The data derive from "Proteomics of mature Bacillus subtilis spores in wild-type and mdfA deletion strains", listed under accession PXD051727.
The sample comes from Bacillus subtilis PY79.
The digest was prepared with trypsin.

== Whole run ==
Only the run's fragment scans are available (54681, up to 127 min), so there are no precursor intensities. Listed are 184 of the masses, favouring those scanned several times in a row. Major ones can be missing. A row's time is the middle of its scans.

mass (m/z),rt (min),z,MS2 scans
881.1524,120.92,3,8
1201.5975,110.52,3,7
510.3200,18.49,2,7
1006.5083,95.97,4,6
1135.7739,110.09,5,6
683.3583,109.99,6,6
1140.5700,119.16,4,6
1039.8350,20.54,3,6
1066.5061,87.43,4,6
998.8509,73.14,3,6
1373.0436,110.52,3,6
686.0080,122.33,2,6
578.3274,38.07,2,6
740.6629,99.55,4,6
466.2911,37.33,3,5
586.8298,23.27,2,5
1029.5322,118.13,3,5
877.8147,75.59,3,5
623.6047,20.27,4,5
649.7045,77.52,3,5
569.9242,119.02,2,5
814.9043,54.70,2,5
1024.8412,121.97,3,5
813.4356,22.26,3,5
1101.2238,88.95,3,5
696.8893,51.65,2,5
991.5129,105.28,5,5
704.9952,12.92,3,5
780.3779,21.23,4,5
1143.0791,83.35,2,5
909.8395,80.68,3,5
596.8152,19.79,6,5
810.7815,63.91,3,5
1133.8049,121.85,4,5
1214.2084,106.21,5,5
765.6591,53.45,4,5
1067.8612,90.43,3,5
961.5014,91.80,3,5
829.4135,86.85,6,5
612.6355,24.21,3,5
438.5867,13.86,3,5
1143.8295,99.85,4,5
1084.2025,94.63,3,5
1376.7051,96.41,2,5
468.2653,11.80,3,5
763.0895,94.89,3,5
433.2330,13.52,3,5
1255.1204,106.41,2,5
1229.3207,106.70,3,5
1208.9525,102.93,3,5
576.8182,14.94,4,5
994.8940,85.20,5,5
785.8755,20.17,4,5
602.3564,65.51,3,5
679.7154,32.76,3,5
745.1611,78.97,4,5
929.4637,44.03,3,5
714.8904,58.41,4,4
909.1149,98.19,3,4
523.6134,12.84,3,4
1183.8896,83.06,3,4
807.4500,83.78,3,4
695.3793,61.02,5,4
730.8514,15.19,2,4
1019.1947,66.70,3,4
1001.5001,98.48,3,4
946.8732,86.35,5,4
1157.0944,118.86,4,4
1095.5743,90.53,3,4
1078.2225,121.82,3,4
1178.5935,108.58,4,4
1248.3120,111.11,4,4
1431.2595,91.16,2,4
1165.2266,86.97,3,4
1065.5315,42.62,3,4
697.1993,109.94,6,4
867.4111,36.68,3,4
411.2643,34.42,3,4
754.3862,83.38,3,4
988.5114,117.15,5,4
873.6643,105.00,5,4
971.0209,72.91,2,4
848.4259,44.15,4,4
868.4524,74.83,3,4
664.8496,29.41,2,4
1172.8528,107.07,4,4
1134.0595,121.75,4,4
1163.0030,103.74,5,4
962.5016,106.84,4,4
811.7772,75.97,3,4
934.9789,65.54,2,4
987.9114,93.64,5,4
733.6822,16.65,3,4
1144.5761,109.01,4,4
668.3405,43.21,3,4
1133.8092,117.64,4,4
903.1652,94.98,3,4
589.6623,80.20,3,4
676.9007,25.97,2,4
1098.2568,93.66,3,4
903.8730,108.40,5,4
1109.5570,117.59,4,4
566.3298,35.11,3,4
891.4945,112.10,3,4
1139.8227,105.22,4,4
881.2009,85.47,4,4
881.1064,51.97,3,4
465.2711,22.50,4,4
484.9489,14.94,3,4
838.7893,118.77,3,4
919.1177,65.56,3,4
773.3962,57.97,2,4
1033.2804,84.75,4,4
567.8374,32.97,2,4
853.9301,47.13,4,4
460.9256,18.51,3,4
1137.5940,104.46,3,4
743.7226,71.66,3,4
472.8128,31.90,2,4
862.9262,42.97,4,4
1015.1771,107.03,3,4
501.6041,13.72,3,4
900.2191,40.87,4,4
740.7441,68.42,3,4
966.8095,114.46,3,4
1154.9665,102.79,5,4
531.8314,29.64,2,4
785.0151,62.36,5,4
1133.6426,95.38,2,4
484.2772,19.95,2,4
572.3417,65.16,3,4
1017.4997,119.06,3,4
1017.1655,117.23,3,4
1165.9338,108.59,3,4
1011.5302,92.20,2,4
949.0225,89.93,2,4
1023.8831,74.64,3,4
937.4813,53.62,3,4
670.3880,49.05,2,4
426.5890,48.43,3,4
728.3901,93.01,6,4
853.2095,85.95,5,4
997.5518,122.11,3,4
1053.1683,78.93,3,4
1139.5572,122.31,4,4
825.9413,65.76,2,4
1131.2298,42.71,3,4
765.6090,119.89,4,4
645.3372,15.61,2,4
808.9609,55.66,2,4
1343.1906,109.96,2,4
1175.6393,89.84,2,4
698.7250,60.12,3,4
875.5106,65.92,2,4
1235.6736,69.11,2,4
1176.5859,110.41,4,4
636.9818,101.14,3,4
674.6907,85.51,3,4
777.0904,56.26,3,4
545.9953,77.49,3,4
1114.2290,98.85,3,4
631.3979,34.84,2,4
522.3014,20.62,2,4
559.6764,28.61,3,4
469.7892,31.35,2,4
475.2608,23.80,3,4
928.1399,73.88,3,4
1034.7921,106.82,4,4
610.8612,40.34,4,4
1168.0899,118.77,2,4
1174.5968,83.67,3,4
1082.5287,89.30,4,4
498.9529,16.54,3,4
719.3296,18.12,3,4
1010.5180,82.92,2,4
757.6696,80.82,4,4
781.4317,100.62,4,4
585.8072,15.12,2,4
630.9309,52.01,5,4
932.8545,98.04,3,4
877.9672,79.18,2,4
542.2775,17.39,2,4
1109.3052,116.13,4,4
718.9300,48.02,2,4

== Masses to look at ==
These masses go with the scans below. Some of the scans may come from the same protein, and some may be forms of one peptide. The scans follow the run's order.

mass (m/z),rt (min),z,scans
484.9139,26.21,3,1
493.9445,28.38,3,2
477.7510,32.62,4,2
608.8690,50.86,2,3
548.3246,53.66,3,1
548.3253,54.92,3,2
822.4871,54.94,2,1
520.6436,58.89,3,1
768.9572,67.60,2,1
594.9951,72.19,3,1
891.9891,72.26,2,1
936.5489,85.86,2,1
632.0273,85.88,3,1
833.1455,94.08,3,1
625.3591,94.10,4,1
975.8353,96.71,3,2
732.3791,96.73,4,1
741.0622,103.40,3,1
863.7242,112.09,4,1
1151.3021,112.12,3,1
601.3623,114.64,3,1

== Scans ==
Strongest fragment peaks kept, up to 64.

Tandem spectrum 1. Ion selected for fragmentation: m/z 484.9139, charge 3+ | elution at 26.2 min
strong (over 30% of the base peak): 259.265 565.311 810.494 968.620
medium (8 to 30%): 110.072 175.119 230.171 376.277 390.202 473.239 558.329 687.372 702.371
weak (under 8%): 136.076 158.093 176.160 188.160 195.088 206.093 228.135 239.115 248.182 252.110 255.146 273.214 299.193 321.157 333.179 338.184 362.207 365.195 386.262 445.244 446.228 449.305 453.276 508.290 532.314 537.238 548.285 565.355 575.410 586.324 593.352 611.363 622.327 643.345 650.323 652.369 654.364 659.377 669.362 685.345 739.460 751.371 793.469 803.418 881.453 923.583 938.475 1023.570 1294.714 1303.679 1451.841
Matched peaks:
* 565.311 = y5
* 110.072 = immonium H
* 230.171 = tag ion
* 702.371 = y6
* 390.202 = b1
* 473.239 = b2-64
* 687.372 = b4-64
* 175.119 = y1
* 537.238 = b2
* 586.324 = b3-64
* 803.418 = y7
* 136.076 = immonium Y
* 321.157 = y2-17
* 508.290 = y4
* 938.475 = b7-64
* 362.207 = a1
* 650.323 = b3
* 158.093 = y1-17
* 622.327 = a3
* 365.195 = HGGI internal
* 881.453 = b6-64
* 228.135 = GGI internal
* 548.285 = y5-17
* 751.371 = b4
* 338.184 = y2
* 252.110 = HGG internal
* 685.345 = y6-17
Best candidate: [TMT6plex]-C[Carbamidomethyl]M[Oxidation]ITHGGIYR (confidence 0.99)

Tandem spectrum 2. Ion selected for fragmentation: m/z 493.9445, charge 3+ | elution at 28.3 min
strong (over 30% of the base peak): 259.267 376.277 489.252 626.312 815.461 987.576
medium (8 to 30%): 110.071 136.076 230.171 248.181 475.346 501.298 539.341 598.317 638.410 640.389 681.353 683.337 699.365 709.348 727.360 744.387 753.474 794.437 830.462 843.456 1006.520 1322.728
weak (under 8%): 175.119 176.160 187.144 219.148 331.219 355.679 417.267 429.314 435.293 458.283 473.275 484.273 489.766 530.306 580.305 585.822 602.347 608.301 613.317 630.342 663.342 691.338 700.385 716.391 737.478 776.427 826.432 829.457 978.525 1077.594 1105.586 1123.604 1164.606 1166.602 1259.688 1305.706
Matched peaks:
* 489.252 = b3
* 376.277 = y1
* 626.312 = b4
* 727.360 = b5
* 230.171 = tag ion
* 640.389 = y3
* 709.348 = b5-18
* 110.071 = immonium H
* 598.317 = a4
* 539.341 = y2
* 136.076 = immonium Y
* 699.365 = a5
* 753.474 = y4
* 608.301 = b4-18
Best candidate: [TMT6plex]-SGDHTLTYK[TMT6plex] (confidence 0.99)

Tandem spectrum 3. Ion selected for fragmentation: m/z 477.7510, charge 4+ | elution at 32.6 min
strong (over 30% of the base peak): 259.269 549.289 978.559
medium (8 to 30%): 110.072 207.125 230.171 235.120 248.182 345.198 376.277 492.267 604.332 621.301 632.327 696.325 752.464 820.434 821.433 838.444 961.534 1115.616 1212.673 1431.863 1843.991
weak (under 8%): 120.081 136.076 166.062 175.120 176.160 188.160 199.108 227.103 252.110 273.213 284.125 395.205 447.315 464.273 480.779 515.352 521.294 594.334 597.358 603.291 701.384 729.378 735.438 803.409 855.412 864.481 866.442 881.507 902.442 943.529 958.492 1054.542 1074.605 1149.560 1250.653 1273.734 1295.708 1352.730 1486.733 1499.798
Matched peaks:
* 978.559 = y6
* 549.289 = b3
* 230.171 = tag ion
* 632.327 = b4-64
* 345.198 = b1
* 1115.616 = y7
* 752.464 = y4
* 1212.673 = y8
* 961.534 = y6-17
* 376.277 = y1
* 110.072 = immonium H
* 207.125 = PH-28 internal
* 696.325 = b4
* 235.120 = PH internal
* 492.267 = b2
* 464.273 = a2
* 881.507 = y5
* 735.438 = y4-17
* 866.442 = b6-64
* 136.076 = immonium Y
* 1352.730 = y10-64
* 120.081 = immonium F
* 864.481 = y5-17
* 521.294 = a3
* 515.352 = y2-17
* 199.108 = PE-28 internal
* 227.103 = PE internal
* 603.291 = PEGYR internal
* 1499.798 = y11-64
* 1295.708 = y9-64
* 480.779 = y6-18^2
* 729.378 = b5-64
* 284.125 = PEG internal
* 1149.560 = b9-64
Best candidate: [TMT6plex]-N[Deamidated]FGM[Oxidation]PHPEGYRK[TMT6plex] (confidence 0.99)

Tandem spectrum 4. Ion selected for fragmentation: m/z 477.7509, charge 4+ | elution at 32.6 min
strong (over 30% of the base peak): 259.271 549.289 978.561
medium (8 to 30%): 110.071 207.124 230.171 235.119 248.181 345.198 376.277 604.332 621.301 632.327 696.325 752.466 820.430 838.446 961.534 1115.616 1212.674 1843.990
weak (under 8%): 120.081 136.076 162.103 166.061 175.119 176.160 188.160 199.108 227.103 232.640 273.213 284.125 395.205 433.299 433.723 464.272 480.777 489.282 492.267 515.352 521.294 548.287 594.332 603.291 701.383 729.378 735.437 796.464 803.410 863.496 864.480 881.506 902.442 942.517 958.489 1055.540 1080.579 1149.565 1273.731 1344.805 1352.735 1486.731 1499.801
The same precursor as scan 3 and at about the same time. Shared peaks include scan 3's b3, b4, y1, y4, y5, y6, y7 and y8.
Matched peaks:
* 978.561 = y6
* 549.289 = b3
* 632.327 = b4-64
* 230.171 = tag ion
* 345.198 = b1
* 1115.616 = y7
* 752.466 = y4
* 1212.674 = y8
* 961.534 = y6-17
* 110.071 = immonium H
* 376.277 = y1
* 207.124 = PH-28 internal
* 235.119 = PH internal
* 696.325 = b4
* 492.267 = b2
* 136.076 = immonium Y
* 735.437 = y4-17
* 881.506 = y5
* 464.272 = a2
* 1352.735 = y10-64
* 120.081 = immonium F
* 864.480 = y5-17
* 521.294 = a3
* 515.352 = y2-17
* 199.108 = PE-28 internal
* 284.125 = PEG internal
* 227.103 = PE internal
* 603.291 = PEGYR internal
* 863.496 = y5-18
* 480.777 = y6-18^2
* 1499.801 = y11-64
* 729.378 = b5-64
Best candidate: [TMT6plex]-N[Deamidated]FGM[Oxidation]PHPEGYRK[TMT6plex] (confidence 0.99)

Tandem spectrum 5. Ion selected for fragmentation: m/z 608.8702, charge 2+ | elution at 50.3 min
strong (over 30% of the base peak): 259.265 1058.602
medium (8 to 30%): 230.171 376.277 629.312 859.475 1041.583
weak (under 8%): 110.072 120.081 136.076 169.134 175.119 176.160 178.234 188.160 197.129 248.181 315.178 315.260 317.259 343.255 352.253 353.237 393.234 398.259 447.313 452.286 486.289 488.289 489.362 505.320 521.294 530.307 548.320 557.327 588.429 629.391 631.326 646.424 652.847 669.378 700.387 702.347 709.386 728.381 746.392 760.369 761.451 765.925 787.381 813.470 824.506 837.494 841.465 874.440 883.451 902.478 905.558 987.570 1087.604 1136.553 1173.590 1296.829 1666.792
Matched peaks:
* 230.171 = tag ion
* 376.277 = y1
* 813.470 = a6
* 489.362 = y2
* 841.465 = b6
* 728.381 = b5
* 700.387 = a5
Best candidate: [TMT6plex]-TGQPDLK[TMT6plex] (confidence 0.75) / anything else (confidence 0.25)

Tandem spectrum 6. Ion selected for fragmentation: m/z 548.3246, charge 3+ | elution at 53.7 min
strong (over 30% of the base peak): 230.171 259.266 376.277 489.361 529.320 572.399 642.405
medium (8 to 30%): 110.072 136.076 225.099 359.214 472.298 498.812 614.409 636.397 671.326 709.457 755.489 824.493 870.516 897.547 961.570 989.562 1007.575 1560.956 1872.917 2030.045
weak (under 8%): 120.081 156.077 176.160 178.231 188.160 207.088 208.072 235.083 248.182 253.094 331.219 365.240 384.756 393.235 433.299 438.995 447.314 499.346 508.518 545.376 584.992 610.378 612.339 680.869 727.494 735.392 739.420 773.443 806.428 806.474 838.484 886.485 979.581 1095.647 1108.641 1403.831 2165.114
Matched peaks:
* 572.399 = y3-64
* 642.405 = b4
* 529.320 = b3
* 376.277 = y1
* 489.361 = y2
* 230.171 = tag ion
* 870.516 = b6
* 110.072 = immonium H
* 755.489 = b5
* 1007.575 = b7
* 709.457 = y4-64
* 614.409 = a4
* 636.397 = y3
* 359.214 = b1
* 989.562 = b7-18
* 472.298 = b2
* 979.581 = a7
* 727.494 = a5
* 331.219 = a1
Best candidate: [TMT6plex]-ELGIIDHM[Oxidation]IK[TMT6plex] (confidence 0.99)

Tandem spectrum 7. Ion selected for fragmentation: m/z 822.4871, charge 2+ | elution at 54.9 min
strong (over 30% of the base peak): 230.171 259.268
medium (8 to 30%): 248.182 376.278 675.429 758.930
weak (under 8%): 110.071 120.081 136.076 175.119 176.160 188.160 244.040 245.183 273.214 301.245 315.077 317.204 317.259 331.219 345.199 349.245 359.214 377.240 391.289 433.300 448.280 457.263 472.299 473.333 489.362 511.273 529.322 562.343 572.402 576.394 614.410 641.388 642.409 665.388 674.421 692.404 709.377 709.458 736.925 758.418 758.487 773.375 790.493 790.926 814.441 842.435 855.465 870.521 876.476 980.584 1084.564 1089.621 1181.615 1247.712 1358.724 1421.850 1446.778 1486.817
Matched peaks:
* 230.171 = tag ion
* 376.278 = y1
* 870.521 = b6
* 359.214 = b1
* 110.071 = immonium H
* 529.322 = b3
* 489.362 = y2
* 709.458 = y4-64
* 642.409 = b4
* 572.402 = y3-64
* 472.299 = b2
* 331.219 = a1
* 614.410 = a4
Best candidate: [TMT6plex]-ELGIIDHM[Oxidation]IK[TMT6plex] isolated at M+1 (confidence 0.85) / anything else (confidence 0.15)

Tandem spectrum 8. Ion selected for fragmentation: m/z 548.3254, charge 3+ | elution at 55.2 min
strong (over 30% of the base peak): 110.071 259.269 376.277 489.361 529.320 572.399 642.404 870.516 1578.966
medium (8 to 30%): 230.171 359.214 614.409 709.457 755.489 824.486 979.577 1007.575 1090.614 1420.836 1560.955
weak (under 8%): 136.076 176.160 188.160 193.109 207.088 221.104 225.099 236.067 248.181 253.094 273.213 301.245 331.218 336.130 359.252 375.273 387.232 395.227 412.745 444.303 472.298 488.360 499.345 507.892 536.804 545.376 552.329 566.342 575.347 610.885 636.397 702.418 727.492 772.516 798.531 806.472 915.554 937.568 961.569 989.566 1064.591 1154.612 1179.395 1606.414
The same precursor as scan 6, but 2 min later. Shared peaks include that scan's b3, b4, b5, b6, b7, y1, y2 and y3.
Matched peaks:
* 870.516 = b6
* 572.399 = y3-64
* 642.404 = b4
* 110.071 = immonium H
* 489.361 = y2
* 529.320 = b3
* 376.277 = y1
* 709.457 = y4-64
* 1007.575 = b7
* 755.489 = b5
* 614.409 = a4
* 230.171 = tag ion
* 979.577 = a7
* 359.214 = b1
* 1090.614 = b8-64
* 824.486 = y5-64
* 636.397 = y3
* 472.298 = b2
* 989.566 = b7-18
* 253.094 = DH internal
* 225.099 = DH-28 internal
* 1154.612 = b8
* 387.232 = y4^2
* 727.492 = a5
* 937.568 = y6-64
* 331.218 = a1
* 444.303 = a2
* 359.252 = y1-17
Best candidate: [TMT6plex]-ELGIIDHM[Oxidation]IK[TMT6plex] (confidence 0.99)

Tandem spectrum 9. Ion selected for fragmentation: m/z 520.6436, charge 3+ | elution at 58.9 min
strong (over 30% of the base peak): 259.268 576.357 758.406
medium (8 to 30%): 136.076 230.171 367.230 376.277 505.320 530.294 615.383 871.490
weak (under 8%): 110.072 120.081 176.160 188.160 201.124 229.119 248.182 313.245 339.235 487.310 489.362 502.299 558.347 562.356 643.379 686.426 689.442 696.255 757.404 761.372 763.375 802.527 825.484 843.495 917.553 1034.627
Matched peaks:
* 758.406 = b4
* 576.357 = y3
* 376.277 = y1
* 530.294 = b2
* 505.320 = y2
* 367.230 = b1
* 230.171 = tag ion
* 871.490 = b5
* 136.076 = immonium Y
* 615.383 = a3
* 689.442 = y4
* 643.379 = b3
* 843.495 = a5
* 487.310 = y2-18
* 502.299 = a2
* 110.072 = immonium H
* 339.235 = a1
* 201.124 = ID-28 internal
* 917.553 = y6
* 558.347 = y3-18
* 229.119 = ID internal
* 802.527 = y5
Best candidate: [TMT6plex]-HYIDLIAEK[TMT6plex] (confidence 0.99)

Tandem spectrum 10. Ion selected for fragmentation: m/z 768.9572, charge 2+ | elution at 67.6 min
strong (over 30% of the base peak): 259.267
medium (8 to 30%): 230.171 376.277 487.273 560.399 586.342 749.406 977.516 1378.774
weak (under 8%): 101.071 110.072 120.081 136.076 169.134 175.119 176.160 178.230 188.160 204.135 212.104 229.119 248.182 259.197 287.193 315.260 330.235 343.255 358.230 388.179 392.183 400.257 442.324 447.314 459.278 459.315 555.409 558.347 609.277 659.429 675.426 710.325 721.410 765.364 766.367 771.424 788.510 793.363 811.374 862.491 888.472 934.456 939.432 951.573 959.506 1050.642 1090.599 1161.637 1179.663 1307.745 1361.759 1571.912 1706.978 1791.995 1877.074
Matched peaks:
* 230.171 = tag ion
* 977.516 = b7
* 487.273 = b3
* 376.277 = y1
* 586.342 = b4
* 749.406 = b5
* 560.399 = y3
* 447.314 = y2
* 136.076 = immonium Y
* 862.491 = b6
* 951.573 = y6
* 675.426 = y4
* 459.278 = a3
* 358.230 = b2
* 1090.599 = b8
* 558.347 = a4
* 721.410 = a5
* 287.193 = b1
* 330.235 = a2
* 788.510 = y5
* 1161.637 = b9
* 1050.642 = y7
* 959.506 = b7-18
* 259.197 = a1
* 229.119 = EV internal
* 392.183 = EVY internal
Best candidate: [TMT6plex]-GAEVYLDLAK[TMT6plex] (confidence 0.99)

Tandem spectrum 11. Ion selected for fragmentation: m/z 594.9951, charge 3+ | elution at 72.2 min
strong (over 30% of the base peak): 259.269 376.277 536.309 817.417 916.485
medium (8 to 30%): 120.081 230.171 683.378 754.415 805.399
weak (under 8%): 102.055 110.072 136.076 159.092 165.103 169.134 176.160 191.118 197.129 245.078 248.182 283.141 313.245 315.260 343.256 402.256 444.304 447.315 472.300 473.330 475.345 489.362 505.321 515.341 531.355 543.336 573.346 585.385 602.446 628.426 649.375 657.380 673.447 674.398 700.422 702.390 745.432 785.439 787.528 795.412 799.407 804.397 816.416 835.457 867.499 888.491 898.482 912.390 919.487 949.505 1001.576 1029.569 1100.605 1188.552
Matched peaks:
* 817.417 = b5
* 916.485 = b6
* 536.309 = y2
* 376.277 = y1
* 683.378 = y3
* 754.415 = y4
* 230.171 = tag ion
* 120.081 = immonium F
* 573.346 = b3
* 702.390 = b4
* 1029.569 = b7
* 888.491 = a6
* 343.256 = b1
* 444.304 = b2
* 867.499 = y5
* 1100.605 = b8
* 315.260 = a1
* 799.407 = b5-18
* 674.398 = a4
* 102.055 = immonium E
* 245.078 = ED internal
* 1001.576 = a7
* 898.482 = b6-18
Best candidate: [TMT6plex]-ITEEDVIAFC[Carbamidomethyl]K[TMT6plex] (confidence 0.99)

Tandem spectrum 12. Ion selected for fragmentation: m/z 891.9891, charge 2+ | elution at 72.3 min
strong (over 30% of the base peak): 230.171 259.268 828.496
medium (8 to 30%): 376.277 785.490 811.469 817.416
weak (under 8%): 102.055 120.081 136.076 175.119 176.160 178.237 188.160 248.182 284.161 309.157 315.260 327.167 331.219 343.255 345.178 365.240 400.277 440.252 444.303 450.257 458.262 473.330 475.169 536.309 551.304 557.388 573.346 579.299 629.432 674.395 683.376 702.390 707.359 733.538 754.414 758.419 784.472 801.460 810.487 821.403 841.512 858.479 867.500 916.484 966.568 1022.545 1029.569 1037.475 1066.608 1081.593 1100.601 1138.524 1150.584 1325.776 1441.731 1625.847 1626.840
Same neutral mass as scan 11, in a different charge state and at about the same time. The peaks in common include that scan's b6, b7, b8, y1, y2, y3, y4 and y5.
Matched peaks:
* 230.171 = tag ion
* 817.416 = b5
* 376.277 = y1
* 315.260 = a1
* 916.484 = b6
* 343.255 = b1
* 754.414 = y4
* 536.309 = y2
* 1029.569 = b7
* 683.376 = y3
* 444.303 = b2
* 1100.601 = b8
* 867.500 = y5
* 573.346 = b3
* 966.568 = y6
* 702.390 = b4
* 120.081 = immonium F
* 1081.593 = y7
* 475.169 = TEED internal
* 674.395 = a4
* 102.055 = immonium E
Best candidate: [TMT6plex]-ITEEDVIAFC[Carbamidomethyl]K[TMT6plex] (confidence 0.99)

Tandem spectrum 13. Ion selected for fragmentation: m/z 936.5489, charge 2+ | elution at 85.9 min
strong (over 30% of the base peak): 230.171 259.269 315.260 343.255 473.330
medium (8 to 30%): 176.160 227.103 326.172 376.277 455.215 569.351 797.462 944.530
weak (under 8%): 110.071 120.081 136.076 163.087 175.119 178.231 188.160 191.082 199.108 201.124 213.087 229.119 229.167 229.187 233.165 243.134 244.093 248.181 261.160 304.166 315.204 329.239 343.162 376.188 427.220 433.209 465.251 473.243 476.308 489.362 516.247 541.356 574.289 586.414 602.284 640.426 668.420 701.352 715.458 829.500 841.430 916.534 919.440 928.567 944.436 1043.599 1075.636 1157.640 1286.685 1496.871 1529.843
Matched peaks:
* 230.171 = tag ion
* 473.330 = y2
* 315.260 = a1
* 343.255 = b1
* 376.277 = y1
* 326.172 = PEV internal
* 797.462 = b5
* 569.351 = b3
* 455.215 = PEVE internal
* 944.530 = b6
* 829.500 = y5
* 586.414 = y3
* 602.284 = PEVEF internal
* 120.081 = immonium F
* 1286.685 = b9
* 668.420 = b4
* 1157.640 = b8
* 715.458 = y4
* 1043.599 = b7
* 1529.843 = y11
* 541.356 = a3
* 701.352 = PEVEFV internal
* 376.188 = VEF internal
* 928.567 = y6
* 1075.636 = y7
* 916.534 = a6
* 640.426 = a4
* 343.162 = VNE internal
Best candidate: [TMT6plex]-IPEVEFVNELPK[TMT6plex] (confidence 0.99)

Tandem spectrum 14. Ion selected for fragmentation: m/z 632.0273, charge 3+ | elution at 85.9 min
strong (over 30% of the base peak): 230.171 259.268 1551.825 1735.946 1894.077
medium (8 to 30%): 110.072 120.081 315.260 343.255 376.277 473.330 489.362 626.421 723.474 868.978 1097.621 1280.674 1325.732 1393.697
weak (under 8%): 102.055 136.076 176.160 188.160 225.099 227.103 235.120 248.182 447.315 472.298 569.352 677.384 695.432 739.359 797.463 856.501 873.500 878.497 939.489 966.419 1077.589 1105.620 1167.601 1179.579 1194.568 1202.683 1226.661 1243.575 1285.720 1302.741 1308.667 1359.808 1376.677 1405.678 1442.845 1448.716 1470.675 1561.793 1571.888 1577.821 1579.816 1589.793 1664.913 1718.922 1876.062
Compared with scan 13, this peptide measures about 21.98 Da heavier. Shared peaks include that scan's b1, b3, b5, y1 and y2. Shifted by that mass: scan 13's b9 to 1308.667, y7 to 1097.621, y11 to 1551.825.
Matched peaks:
* 1551.825 = y11
* 1894.077 = precursor
* 230.171 = tag ion
* 376.277 = y1
* 1097.621 = y7
* 315.260 = a1
* 343.255 = b1
* 1325.732 = y9
* 120.081 = immonium F
* 1280.674 = a9
* 473.330 = y2
* 1308.667 = b9
* 569.352 = b3
* 797.463 = b5
* 1226.661 = y8
* 102.055 = immonium E
Best candidate: [TMT6plex]-IPEVEFVNELPK[TMT6plex] + a sodium ion in place of a proton (+21.982 Da) (site open) (confidence 0.90)

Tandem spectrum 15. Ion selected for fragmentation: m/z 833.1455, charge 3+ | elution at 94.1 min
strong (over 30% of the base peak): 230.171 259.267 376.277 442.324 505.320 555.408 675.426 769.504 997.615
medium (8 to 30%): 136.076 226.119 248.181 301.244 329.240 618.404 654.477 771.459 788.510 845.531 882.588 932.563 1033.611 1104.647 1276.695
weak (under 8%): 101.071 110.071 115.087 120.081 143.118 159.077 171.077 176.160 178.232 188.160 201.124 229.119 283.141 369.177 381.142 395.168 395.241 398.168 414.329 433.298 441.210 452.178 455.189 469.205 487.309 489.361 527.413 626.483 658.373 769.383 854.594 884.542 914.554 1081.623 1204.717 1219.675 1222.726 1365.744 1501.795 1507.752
Matched peaks:
* 997.615 = b7
* 769.504 = b5
* 675.426 = y4
* 555.408 = b3
* 230.171 = tag ion
* 376.277 = y1
* 505.320 = y2
* 442.324 = b2
* 654.477 = b4
* 1033.611 = y8
* 329.240 = b1
* 932.563 = y7
* 845.531 = y6
* 226.119 = PQ internal
* 882.588 = b6
* 1104.647 = y9
* 618.404 = y3
* 301.244 = a1
* 788.510 = y5
* 398.168 = DPQG internal
* 283.141 = PQG internal
* 201.124 = DI-28 internal
* 229.119 = DI internal
* 487.309 = y2-18
* 527.413 = a3
* 1222.726 = b9
* 854.594 = a6
* 414.329 = a2
* 1204.717 = b9-18
* 101.071 = immonium Q
* 914.554 = y7-18
* 626.483 = a4
Best candidate: [TMT6plex]-VLLVDIDPQGNATSGLGIEK[TMT6plex] (confidence 0.99)

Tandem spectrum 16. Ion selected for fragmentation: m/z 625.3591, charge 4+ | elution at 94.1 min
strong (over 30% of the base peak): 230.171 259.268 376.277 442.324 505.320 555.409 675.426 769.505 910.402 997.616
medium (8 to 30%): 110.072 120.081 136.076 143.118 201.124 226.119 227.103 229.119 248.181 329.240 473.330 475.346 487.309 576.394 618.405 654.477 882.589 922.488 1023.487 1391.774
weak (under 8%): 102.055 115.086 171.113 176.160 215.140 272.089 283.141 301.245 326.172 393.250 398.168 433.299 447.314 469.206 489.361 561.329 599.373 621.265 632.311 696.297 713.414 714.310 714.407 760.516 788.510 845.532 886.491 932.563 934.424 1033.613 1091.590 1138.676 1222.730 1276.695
Relative to scan 15, the neutral mass is about 0.99 Da heavier. Recurring here: scan 15's y1, y2, y3, y4, y5, y6, y7 and y8.
Matched peaks:
* 769.505 = b5
* 505.320 = y2
* 376.277 = y1
* 997.616 = b7
* 230.171 = tag ion
* 555.409 = b3
* 675.426 = y4
* 442.324 = b2
* 654.477 = b4
* 329.240 = b1
* 143.118 = GL-28 internal
* 226.119 = PQ internal
* 882.589 = b6
* 201.124 = DI-28 internal
* 618.405 = y3
* 229.119 = DI internal
* 487.309 = y2-18
* 398.168 = DPQG internal
* 301.245 = a1
* 932.563 = y7
* 1033.613 = y8
* 845.532 = y6
* 326.172 = IDP internal
* 469.206 = PQGN[Deamidated]A internal
* 283.141 = PQG internal
* 102.055 = immonium E
* 1276.695 = y11
* 788.510 = y5
* 171.113 = GL internal
* 1222.730 = b9
Best candidate: [TMT6plex]-VLLVDIDPQGN[Deamidated]ATSGLGIEK[TMT6plex] (confidence 0.80) / [TMT6plex]-VLLVDIDPQGNATSGLGIEK[TMT6plex] isolated at M+1 (confidence 0.05) / anything else (confidence 0.15)

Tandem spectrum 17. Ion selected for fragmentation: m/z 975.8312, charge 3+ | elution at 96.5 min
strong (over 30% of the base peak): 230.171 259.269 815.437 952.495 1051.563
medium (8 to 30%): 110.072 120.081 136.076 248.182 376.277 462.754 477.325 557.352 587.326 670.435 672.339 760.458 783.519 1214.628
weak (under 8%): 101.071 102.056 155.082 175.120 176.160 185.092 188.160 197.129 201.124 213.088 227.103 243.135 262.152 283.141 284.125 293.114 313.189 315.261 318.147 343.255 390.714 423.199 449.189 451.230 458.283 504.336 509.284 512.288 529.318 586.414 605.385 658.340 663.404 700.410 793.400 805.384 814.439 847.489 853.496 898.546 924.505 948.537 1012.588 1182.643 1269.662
Matched peaks:
* 952.495 = b6
* 815.437 = b5
* 230.171 = tag ion
* 1051.563 = b7
* 110.072 = immonium H
* 376.277 = y1
* 672.339 = b9^2
* 760.458 = y4
* 587.326 = b3
* 120.081 = immonium F
* 1214.628 = b8
* 477.325 = y2
* 136.076 = immonium Y
* 948.537 = y6
* 847.489 = y5
* 700.410 = b4
* 315.261 = a1
* 343.255 = b1
* 663.404 = y3
* 924.505 = a6
* 293.114 = YE internal
* 102.056 = immonium E
* 1269.662 = y9
* 185.092 = SP internal
* 243.135 = EI internal
* 793.400 = b11^2
* 1182.643 = y8
Best candidate: [TMT6plex]-LEDIDHVYEIEASSFTSPWTK[TMT6plex] (confidence 0.50) / [TMT6plex]-IEDIDHVYEIEASSFTSPWTK[TMT6plex] (confidence 0.50)

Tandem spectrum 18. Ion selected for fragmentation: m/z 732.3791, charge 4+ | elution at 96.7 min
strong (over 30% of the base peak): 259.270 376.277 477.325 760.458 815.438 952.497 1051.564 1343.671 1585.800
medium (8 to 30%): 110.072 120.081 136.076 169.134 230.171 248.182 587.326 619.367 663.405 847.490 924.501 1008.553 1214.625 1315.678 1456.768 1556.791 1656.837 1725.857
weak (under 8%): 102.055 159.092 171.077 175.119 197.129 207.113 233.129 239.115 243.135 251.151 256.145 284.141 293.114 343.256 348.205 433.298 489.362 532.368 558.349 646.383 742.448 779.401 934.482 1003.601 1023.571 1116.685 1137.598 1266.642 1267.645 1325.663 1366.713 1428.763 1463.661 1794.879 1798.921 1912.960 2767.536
Matched peaks:
* 1343.671 = b9
* 952.497 = b6
* 760.458 = y4
* 1051.564 = b7
* 815.438 = b5
* 477.325 = y2
* 1585.800 = b11
* 376.277 = y1
* 120.081 = immonium F
* 663.405 = y3
* 1214.625 = b8
* 230.171 = tag ion
* 1456.768 = b10
* 110.072 = immonium H
* 1656.837 = b12
* 924.501 = a6
* 1725.857 = b13-18
* 136.076 = immonium Y
* 587.326 = b3
* 1315.678 = a9
* 847.490 = y5
* 1023.571 = a7
* 742.448 = y4-18
* 256.145 = PW-28 internal
* 1428.763 = a10
* 159.092 = immonium W
* 284.141 = PW internal
* 343.256 = b1
* 1325.663 = b9-18
* 293.114 = YE internal
* 102.055 = immonium E
* 243.135 = EI internal
* 646.383 = y3-17
* 934.482 = b6-18
Best candidate: [TMT6plex]-LEDIDHVYEIEASSFTSPWTK[TMT6plex] isolated at M+1 (confidence 0.50) / [TMT6plex]-IEDIDHVYEIEASSFTSPWTK[TMT6plex] isolated at M+1 (confidence 0.50)

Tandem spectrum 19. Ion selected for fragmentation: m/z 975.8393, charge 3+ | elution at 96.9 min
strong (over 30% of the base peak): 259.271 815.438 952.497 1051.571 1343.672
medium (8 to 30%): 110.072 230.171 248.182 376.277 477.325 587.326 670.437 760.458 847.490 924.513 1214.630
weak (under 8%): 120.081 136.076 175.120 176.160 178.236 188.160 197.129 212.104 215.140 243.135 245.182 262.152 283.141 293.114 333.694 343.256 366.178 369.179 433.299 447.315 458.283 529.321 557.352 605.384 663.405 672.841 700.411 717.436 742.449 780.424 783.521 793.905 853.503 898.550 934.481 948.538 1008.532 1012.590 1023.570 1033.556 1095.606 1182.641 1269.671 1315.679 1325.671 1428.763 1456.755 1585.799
Matched peaks:
* 952.497 = b6
* 815.438 = b5
* 1343.672 = b9
* 1051.571 = b7
* 760.458 = y4
* 110.072 = immonium H
* 230.171 = tag ion
* 376.277 = y1
* 587.326 = b3
* 1214.630 = b8
* 477.325 = y2
* 847.490 = y5
* 1023.570 = a7
* 934.481 = b6-18
* 948.538 = y6
* 120.081 = immonium F
* 663.405 = y3
* 136.076 = immonium Y
* 700.411 = b4
* 1585.799 = b11
* 1315.679 = a9
* 1456.755 = b10
* 1269.671 = y9
* 343.256 = b1
* 1182.641 = y8
* 1428.763 = a10
* 293.114 = YE internal
* 243.135 = EI internal
* 1325.671 = b9-18
* 1033.556 = b7-18
* 1095.606 = y7
* 366.178 = IDH internal
* 215.140 = EI-28 internal
* 742.449 = y4-18
Best candidate: [TMT6plex]-LEDIDHVYEIEASSFTSPWTK[TMT6plex] (confidence 0.50) / [TMT6plex]-IEDIDHVYEIEASSFTSPWTK[TMT6plex] (confidence 0.50)

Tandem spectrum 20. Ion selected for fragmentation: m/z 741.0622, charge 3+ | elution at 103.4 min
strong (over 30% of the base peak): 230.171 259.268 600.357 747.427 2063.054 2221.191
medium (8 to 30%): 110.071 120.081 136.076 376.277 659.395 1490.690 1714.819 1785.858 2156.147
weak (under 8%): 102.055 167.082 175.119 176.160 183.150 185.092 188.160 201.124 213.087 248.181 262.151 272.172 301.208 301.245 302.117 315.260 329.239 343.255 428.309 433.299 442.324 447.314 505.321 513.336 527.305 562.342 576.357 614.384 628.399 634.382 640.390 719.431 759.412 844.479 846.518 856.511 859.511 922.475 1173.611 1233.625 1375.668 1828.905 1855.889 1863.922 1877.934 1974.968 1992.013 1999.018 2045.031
Matched peaks:
* 2221.191 = precursor
* 230.171 = tag ion
* 376.277 = y1
* 120.081 = immonium F
* 1490.690 = b11
* 634.382 = b4
* 505.321 = y2
* 343.255 = b1
* 1375.668 = b10
* 844.479 = b6-17
* 315.260 = a1
* 1828.905 = b14-17
* 102.055 = immonium E
* 846.518 = y5
Best candidate: [TMT6plex]-LSFGVQTFEDDLLEK[TMT6plex] plus a sodium ion in place of a proton (+21.982 Da), site not determined (confidence 0.40) / anything else (confidence 0.60)

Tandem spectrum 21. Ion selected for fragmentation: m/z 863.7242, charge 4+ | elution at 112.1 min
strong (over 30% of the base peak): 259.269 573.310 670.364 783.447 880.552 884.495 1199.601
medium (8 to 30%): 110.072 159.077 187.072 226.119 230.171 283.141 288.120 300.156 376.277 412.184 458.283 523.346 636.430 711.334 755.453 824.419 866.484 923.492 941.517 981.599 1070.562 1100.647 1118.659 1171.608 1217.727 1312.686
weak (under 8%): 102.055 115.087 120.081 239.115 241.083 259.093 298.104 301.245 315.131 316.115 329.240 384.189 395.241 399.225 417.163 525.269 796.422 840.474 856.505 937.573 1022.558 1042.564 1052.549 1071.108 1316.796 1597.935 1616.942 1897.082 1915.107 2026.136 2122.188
Matched peaks:
* 573.310 = b3
* 880.552 = y5
* 783.447 = b5
* 1199.601 = b9
* 670.364 = b4
* 884.495 = b6
* 866.484 = b6-18
* 981.599 = y6
* 1118.659 = y7
* 523.346 = y2
* 1070.562 = b8
* 376.277 = y1
* 412.184 = PQGE internal
* 230.171 = tag ion
* 226.119 = PQ internal
* 941.517 = b7
* 1100.647 = y7-18
* 636.430 = y3
* 187.072 = GE internal
* 755.453 = a5
* 1312.686 = b10
* 110.072 = immonium H
* 1217.727 = y8
* 458.283 = b2
* 288.120 = TGE internal
* 159.077 = TG internal
* 1171.608 = a9
* 283.141 = PQG internal
* 300.156 = GEI internal
* 329.240 = b1
* 1316.796 = y9
* 525.269 = PQGEI internal
* 259.093 = EE internal
* 1897.082 = y15-18
* 102.055 = immonium E
* 239.115 = HT internal
* 1915.107 = y15
* 316.115 = GEE internal
* 856.505 = y13-17^2
* 2122.188 = y17-18
* 1042.564 = a8
* 399.225 = GEIV internal
* 301.245 = a1
* 1052.549 = b8-18
* 2026.136 = y16-17
* 120.081 = immonium F
* 1597.935 = y12-18
* 241.083 = EE-18 internal
* 315.131 = QGE internal
* 298.104 = GEE-18 internal
* 417.163 = TGEE internal
Best candidate: [TMT6plex]-VEDPLTGEELPQGEIGEIVVHTPFLFK[TMT6plex] (confidence 0.99)

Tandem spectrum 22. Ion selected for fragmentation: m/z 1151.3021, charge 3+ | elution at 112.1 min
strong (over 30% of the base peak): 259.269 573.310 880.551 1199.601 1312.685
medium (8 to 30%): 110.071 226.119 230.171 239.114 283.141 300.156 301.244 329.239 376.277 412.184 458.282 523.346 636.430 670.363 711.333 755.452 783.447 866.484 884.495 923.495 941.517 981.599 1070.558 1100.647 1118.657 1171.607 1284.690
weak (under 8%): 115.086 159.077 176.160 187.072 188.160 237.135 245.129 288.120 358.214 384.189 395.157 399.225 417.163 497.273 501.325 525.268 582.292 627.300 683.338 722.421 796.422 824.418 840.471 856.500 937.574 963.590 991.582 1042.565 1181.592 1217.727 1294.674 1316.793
The same neutral mass as scan 21, in a different charge state and at about the same time. The peaks in common include that scan's y1, y2, y3, y5, y6, y7, y8 and y9.
Matched peaks:
* 573.310 = b3
* 880.551 = y5
* 1199.601 = b9
* 1312.685 = b10
* 230.171 = tag ion
* 981.599 = y6
* 1070.558 = b8
* 783.447 = b5
* 523.346 = y2
* 412.184 = PQGE internal
* 376.277 = y1
* 884.495 = b6
* 636.430 = y3
* 226.119 = PQ internal
* 1118.657 = y7
* 1100.647 = y7-18
* 458.282 = b2
* 941.517 = b7
* 866.484 = b6-18
* 110.071 = immonium H
* 283.141 = PQG internal
* 670.363 = b4
* 1171.607 = a9
* 329.239 = b1
* 755.452 = a5
* 1284.690 = y21^2
* 239.114 = HT internal
* 301.244 = a1
* 300.156 = GEI internal
* 525.268 = PQGEI internal
* 1042.565 = a8
* 237.135 = VH internal
* 187.072 = GE internal
* 1217.727 = y8
* 245.129 = PF internal
* 1181.592 = b9-18
* 1294.674 = b10-18
* 399.225 = GEIV internal
* 963.590 = y6-18
* 1316.793 = y9
* 288.120 = TGE internal
* 856.500 = y13-17^2
* 627.300 = PLTGEE internal
* 358.214 = PFL internal
* 417.163 = TGEE internal
* 159.077 = TG internal
* 582.292 = PQGEIG internal
Best candidate: [TMT6plex]-VEDPLTGEELPQGEIGEIVVHTPFLFK[TMT6plex] (confidence 0.99)

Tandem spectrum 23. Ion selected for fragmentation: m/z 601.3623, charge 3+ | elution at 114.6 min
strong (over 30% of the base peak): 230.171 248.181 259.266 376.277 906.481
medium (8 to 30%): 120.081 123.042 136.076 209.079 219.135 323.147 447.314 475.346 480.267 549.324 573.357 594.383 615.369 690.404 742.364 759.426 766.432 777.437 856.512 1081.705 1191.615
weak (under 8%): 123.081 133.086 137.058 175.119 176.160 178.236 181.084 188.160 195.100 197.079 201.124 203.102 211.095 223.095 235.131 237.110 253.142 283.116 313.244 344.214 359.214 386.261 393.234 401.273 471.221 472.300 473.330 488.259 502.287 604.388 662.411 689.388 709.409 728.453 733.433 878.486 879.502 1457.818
Matched peaks:
* 376.277 = y1
* 230.171 = tag ion
* 615.369 = b4
* 475.346 = y2
* 856.512 = b6
* 728.453 = b5
* 733.433 = y4
* 604.388 = y3
Best candidate: [TMT6plex]-TNLGIQVIEEVK[TMT6plex] isolated at M+1 (confidence 0.80) / anything else (confidence 0.20)

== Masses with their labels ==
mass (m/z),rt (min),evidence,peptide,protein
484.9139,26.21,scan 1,[TMT6plex]-C[Carbamidomethyl]M[Oxidation]ITHGGIYR,ydaB
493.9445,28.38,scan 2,[TMT6plex]-SGDHTLTYK[TMT6plex],ydaB
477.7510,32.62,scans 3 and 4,[TMT6plex]-N[Deamidated]FGM[Oxidation]PHPEGYRK[TMT6plex],accA
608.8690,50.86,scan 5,[TMT6plex]-TGQPDLK[TMT6plex] (uncertain),"hemW, if the peptide is right"
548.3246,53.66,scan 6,[TMT6plex]-ELGIIDHM[Oxidation]IK[TMT6plex],accA
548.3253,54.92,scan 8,[TMT6plex]-ELGIIDHM[Oxidation]IK[TMT6plex],accA
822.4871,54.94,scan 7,[TMT6plex]-ELGIIDHM[Oxidation]IK[TMT6plex] isolated at M+1,accA
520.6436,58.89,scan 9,[TMT6plex]-HYIDLIAEK[TMT6plex],hemW
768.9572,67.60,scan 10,[TMT6plex]-GAEVYLDLAK[TMT6plex],soj
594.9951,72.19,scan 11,[TMT6plex]-ITEEDVIAFC[Carbamidomethyl]K[TMT6plex],ydaB
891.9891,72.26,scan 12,[TMT6plex]-ITEEDVIAFC[Carbamidomethyl]K[TMT6plex],ydaB
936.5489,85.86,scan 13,[TMT6plex]-IPEVEFVNELPK[TMT6plex],ydaB
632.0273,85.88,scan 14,"[TMT6plex]-IPEVEFVNELPK[TMT6plex] plus a sodium ion in place of a proton (+21.982 Da), site not determined",ydaB
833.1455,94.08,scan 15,[TMT6plex]-VLLVDIDPQGNATSGLGIEK[TMT6plex],soj
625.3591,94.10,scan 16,[TMT6plex]-VLLVDIDPQGN[Deamidated]ATSGLGIEK[TMT6plex] (uncertain),soj
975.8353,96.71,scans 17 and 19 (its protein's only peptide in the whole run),[TMT6plex]-LEDIDHVYEIEASSFTSPWTK[TMT6plex] (I or L uncertain),rimI (rests on one peptide)
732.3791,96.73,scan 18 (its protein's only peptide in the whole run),[TMT6plex]-LEDIDHVYEIEASSFTSPWTK[TMT6plex] isolated at M+1 (I or L uncertain),rimI (rests on one peptide)
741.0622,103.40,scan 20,[TMT6plex]-LSFGVQTFEDDLLEK[TMT6plex] + a sodium ion in place of a proton (+21.982 Da) (site open) (only a guess),"hemW, if the peptide is right"
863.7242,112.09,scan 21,[TMT6plex]-VEDPLTGEELPQGEIGEIVVHTPFLFK[TMT6plex],ydaB
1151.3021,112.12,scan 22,[TMT6plex]-VEDPLTGEELPQGEIGEIVVHTPFLFK[TMT6plex],ydaB
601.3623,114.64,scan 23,[TMT6plex]-TNLGIQVIEEVK[TMT6plex] isolated at M+1 (uncertain),"soj, if the peptide is right"

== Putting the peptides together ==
- Scans 1, 2, 11, 12, 13, 14, 21 and 22: 5 peptides of Putative acyl--CoA ligase YdaB (ydaB, P96575). These scans cover residues 23-31, 176-185, 337-363, 456-466 and 474-485 of its 503 residues.
- Scans 3, 4, 6, 7 and 8: 2 peptides of Acetyl-coenzyme A carboxylase carboxyl transferase subunit alpha (accA, O34847). These scans cover residues 127-138 and 256-265 of its 325 residues.
- Scans 10, 15 and 16: 2 peptides of Sporulation initiation inhibitor protein Soj (soj, P37522). These scans cover residues 34-53 and 238-247 of its 253 residues. Scan 23 may belong here too.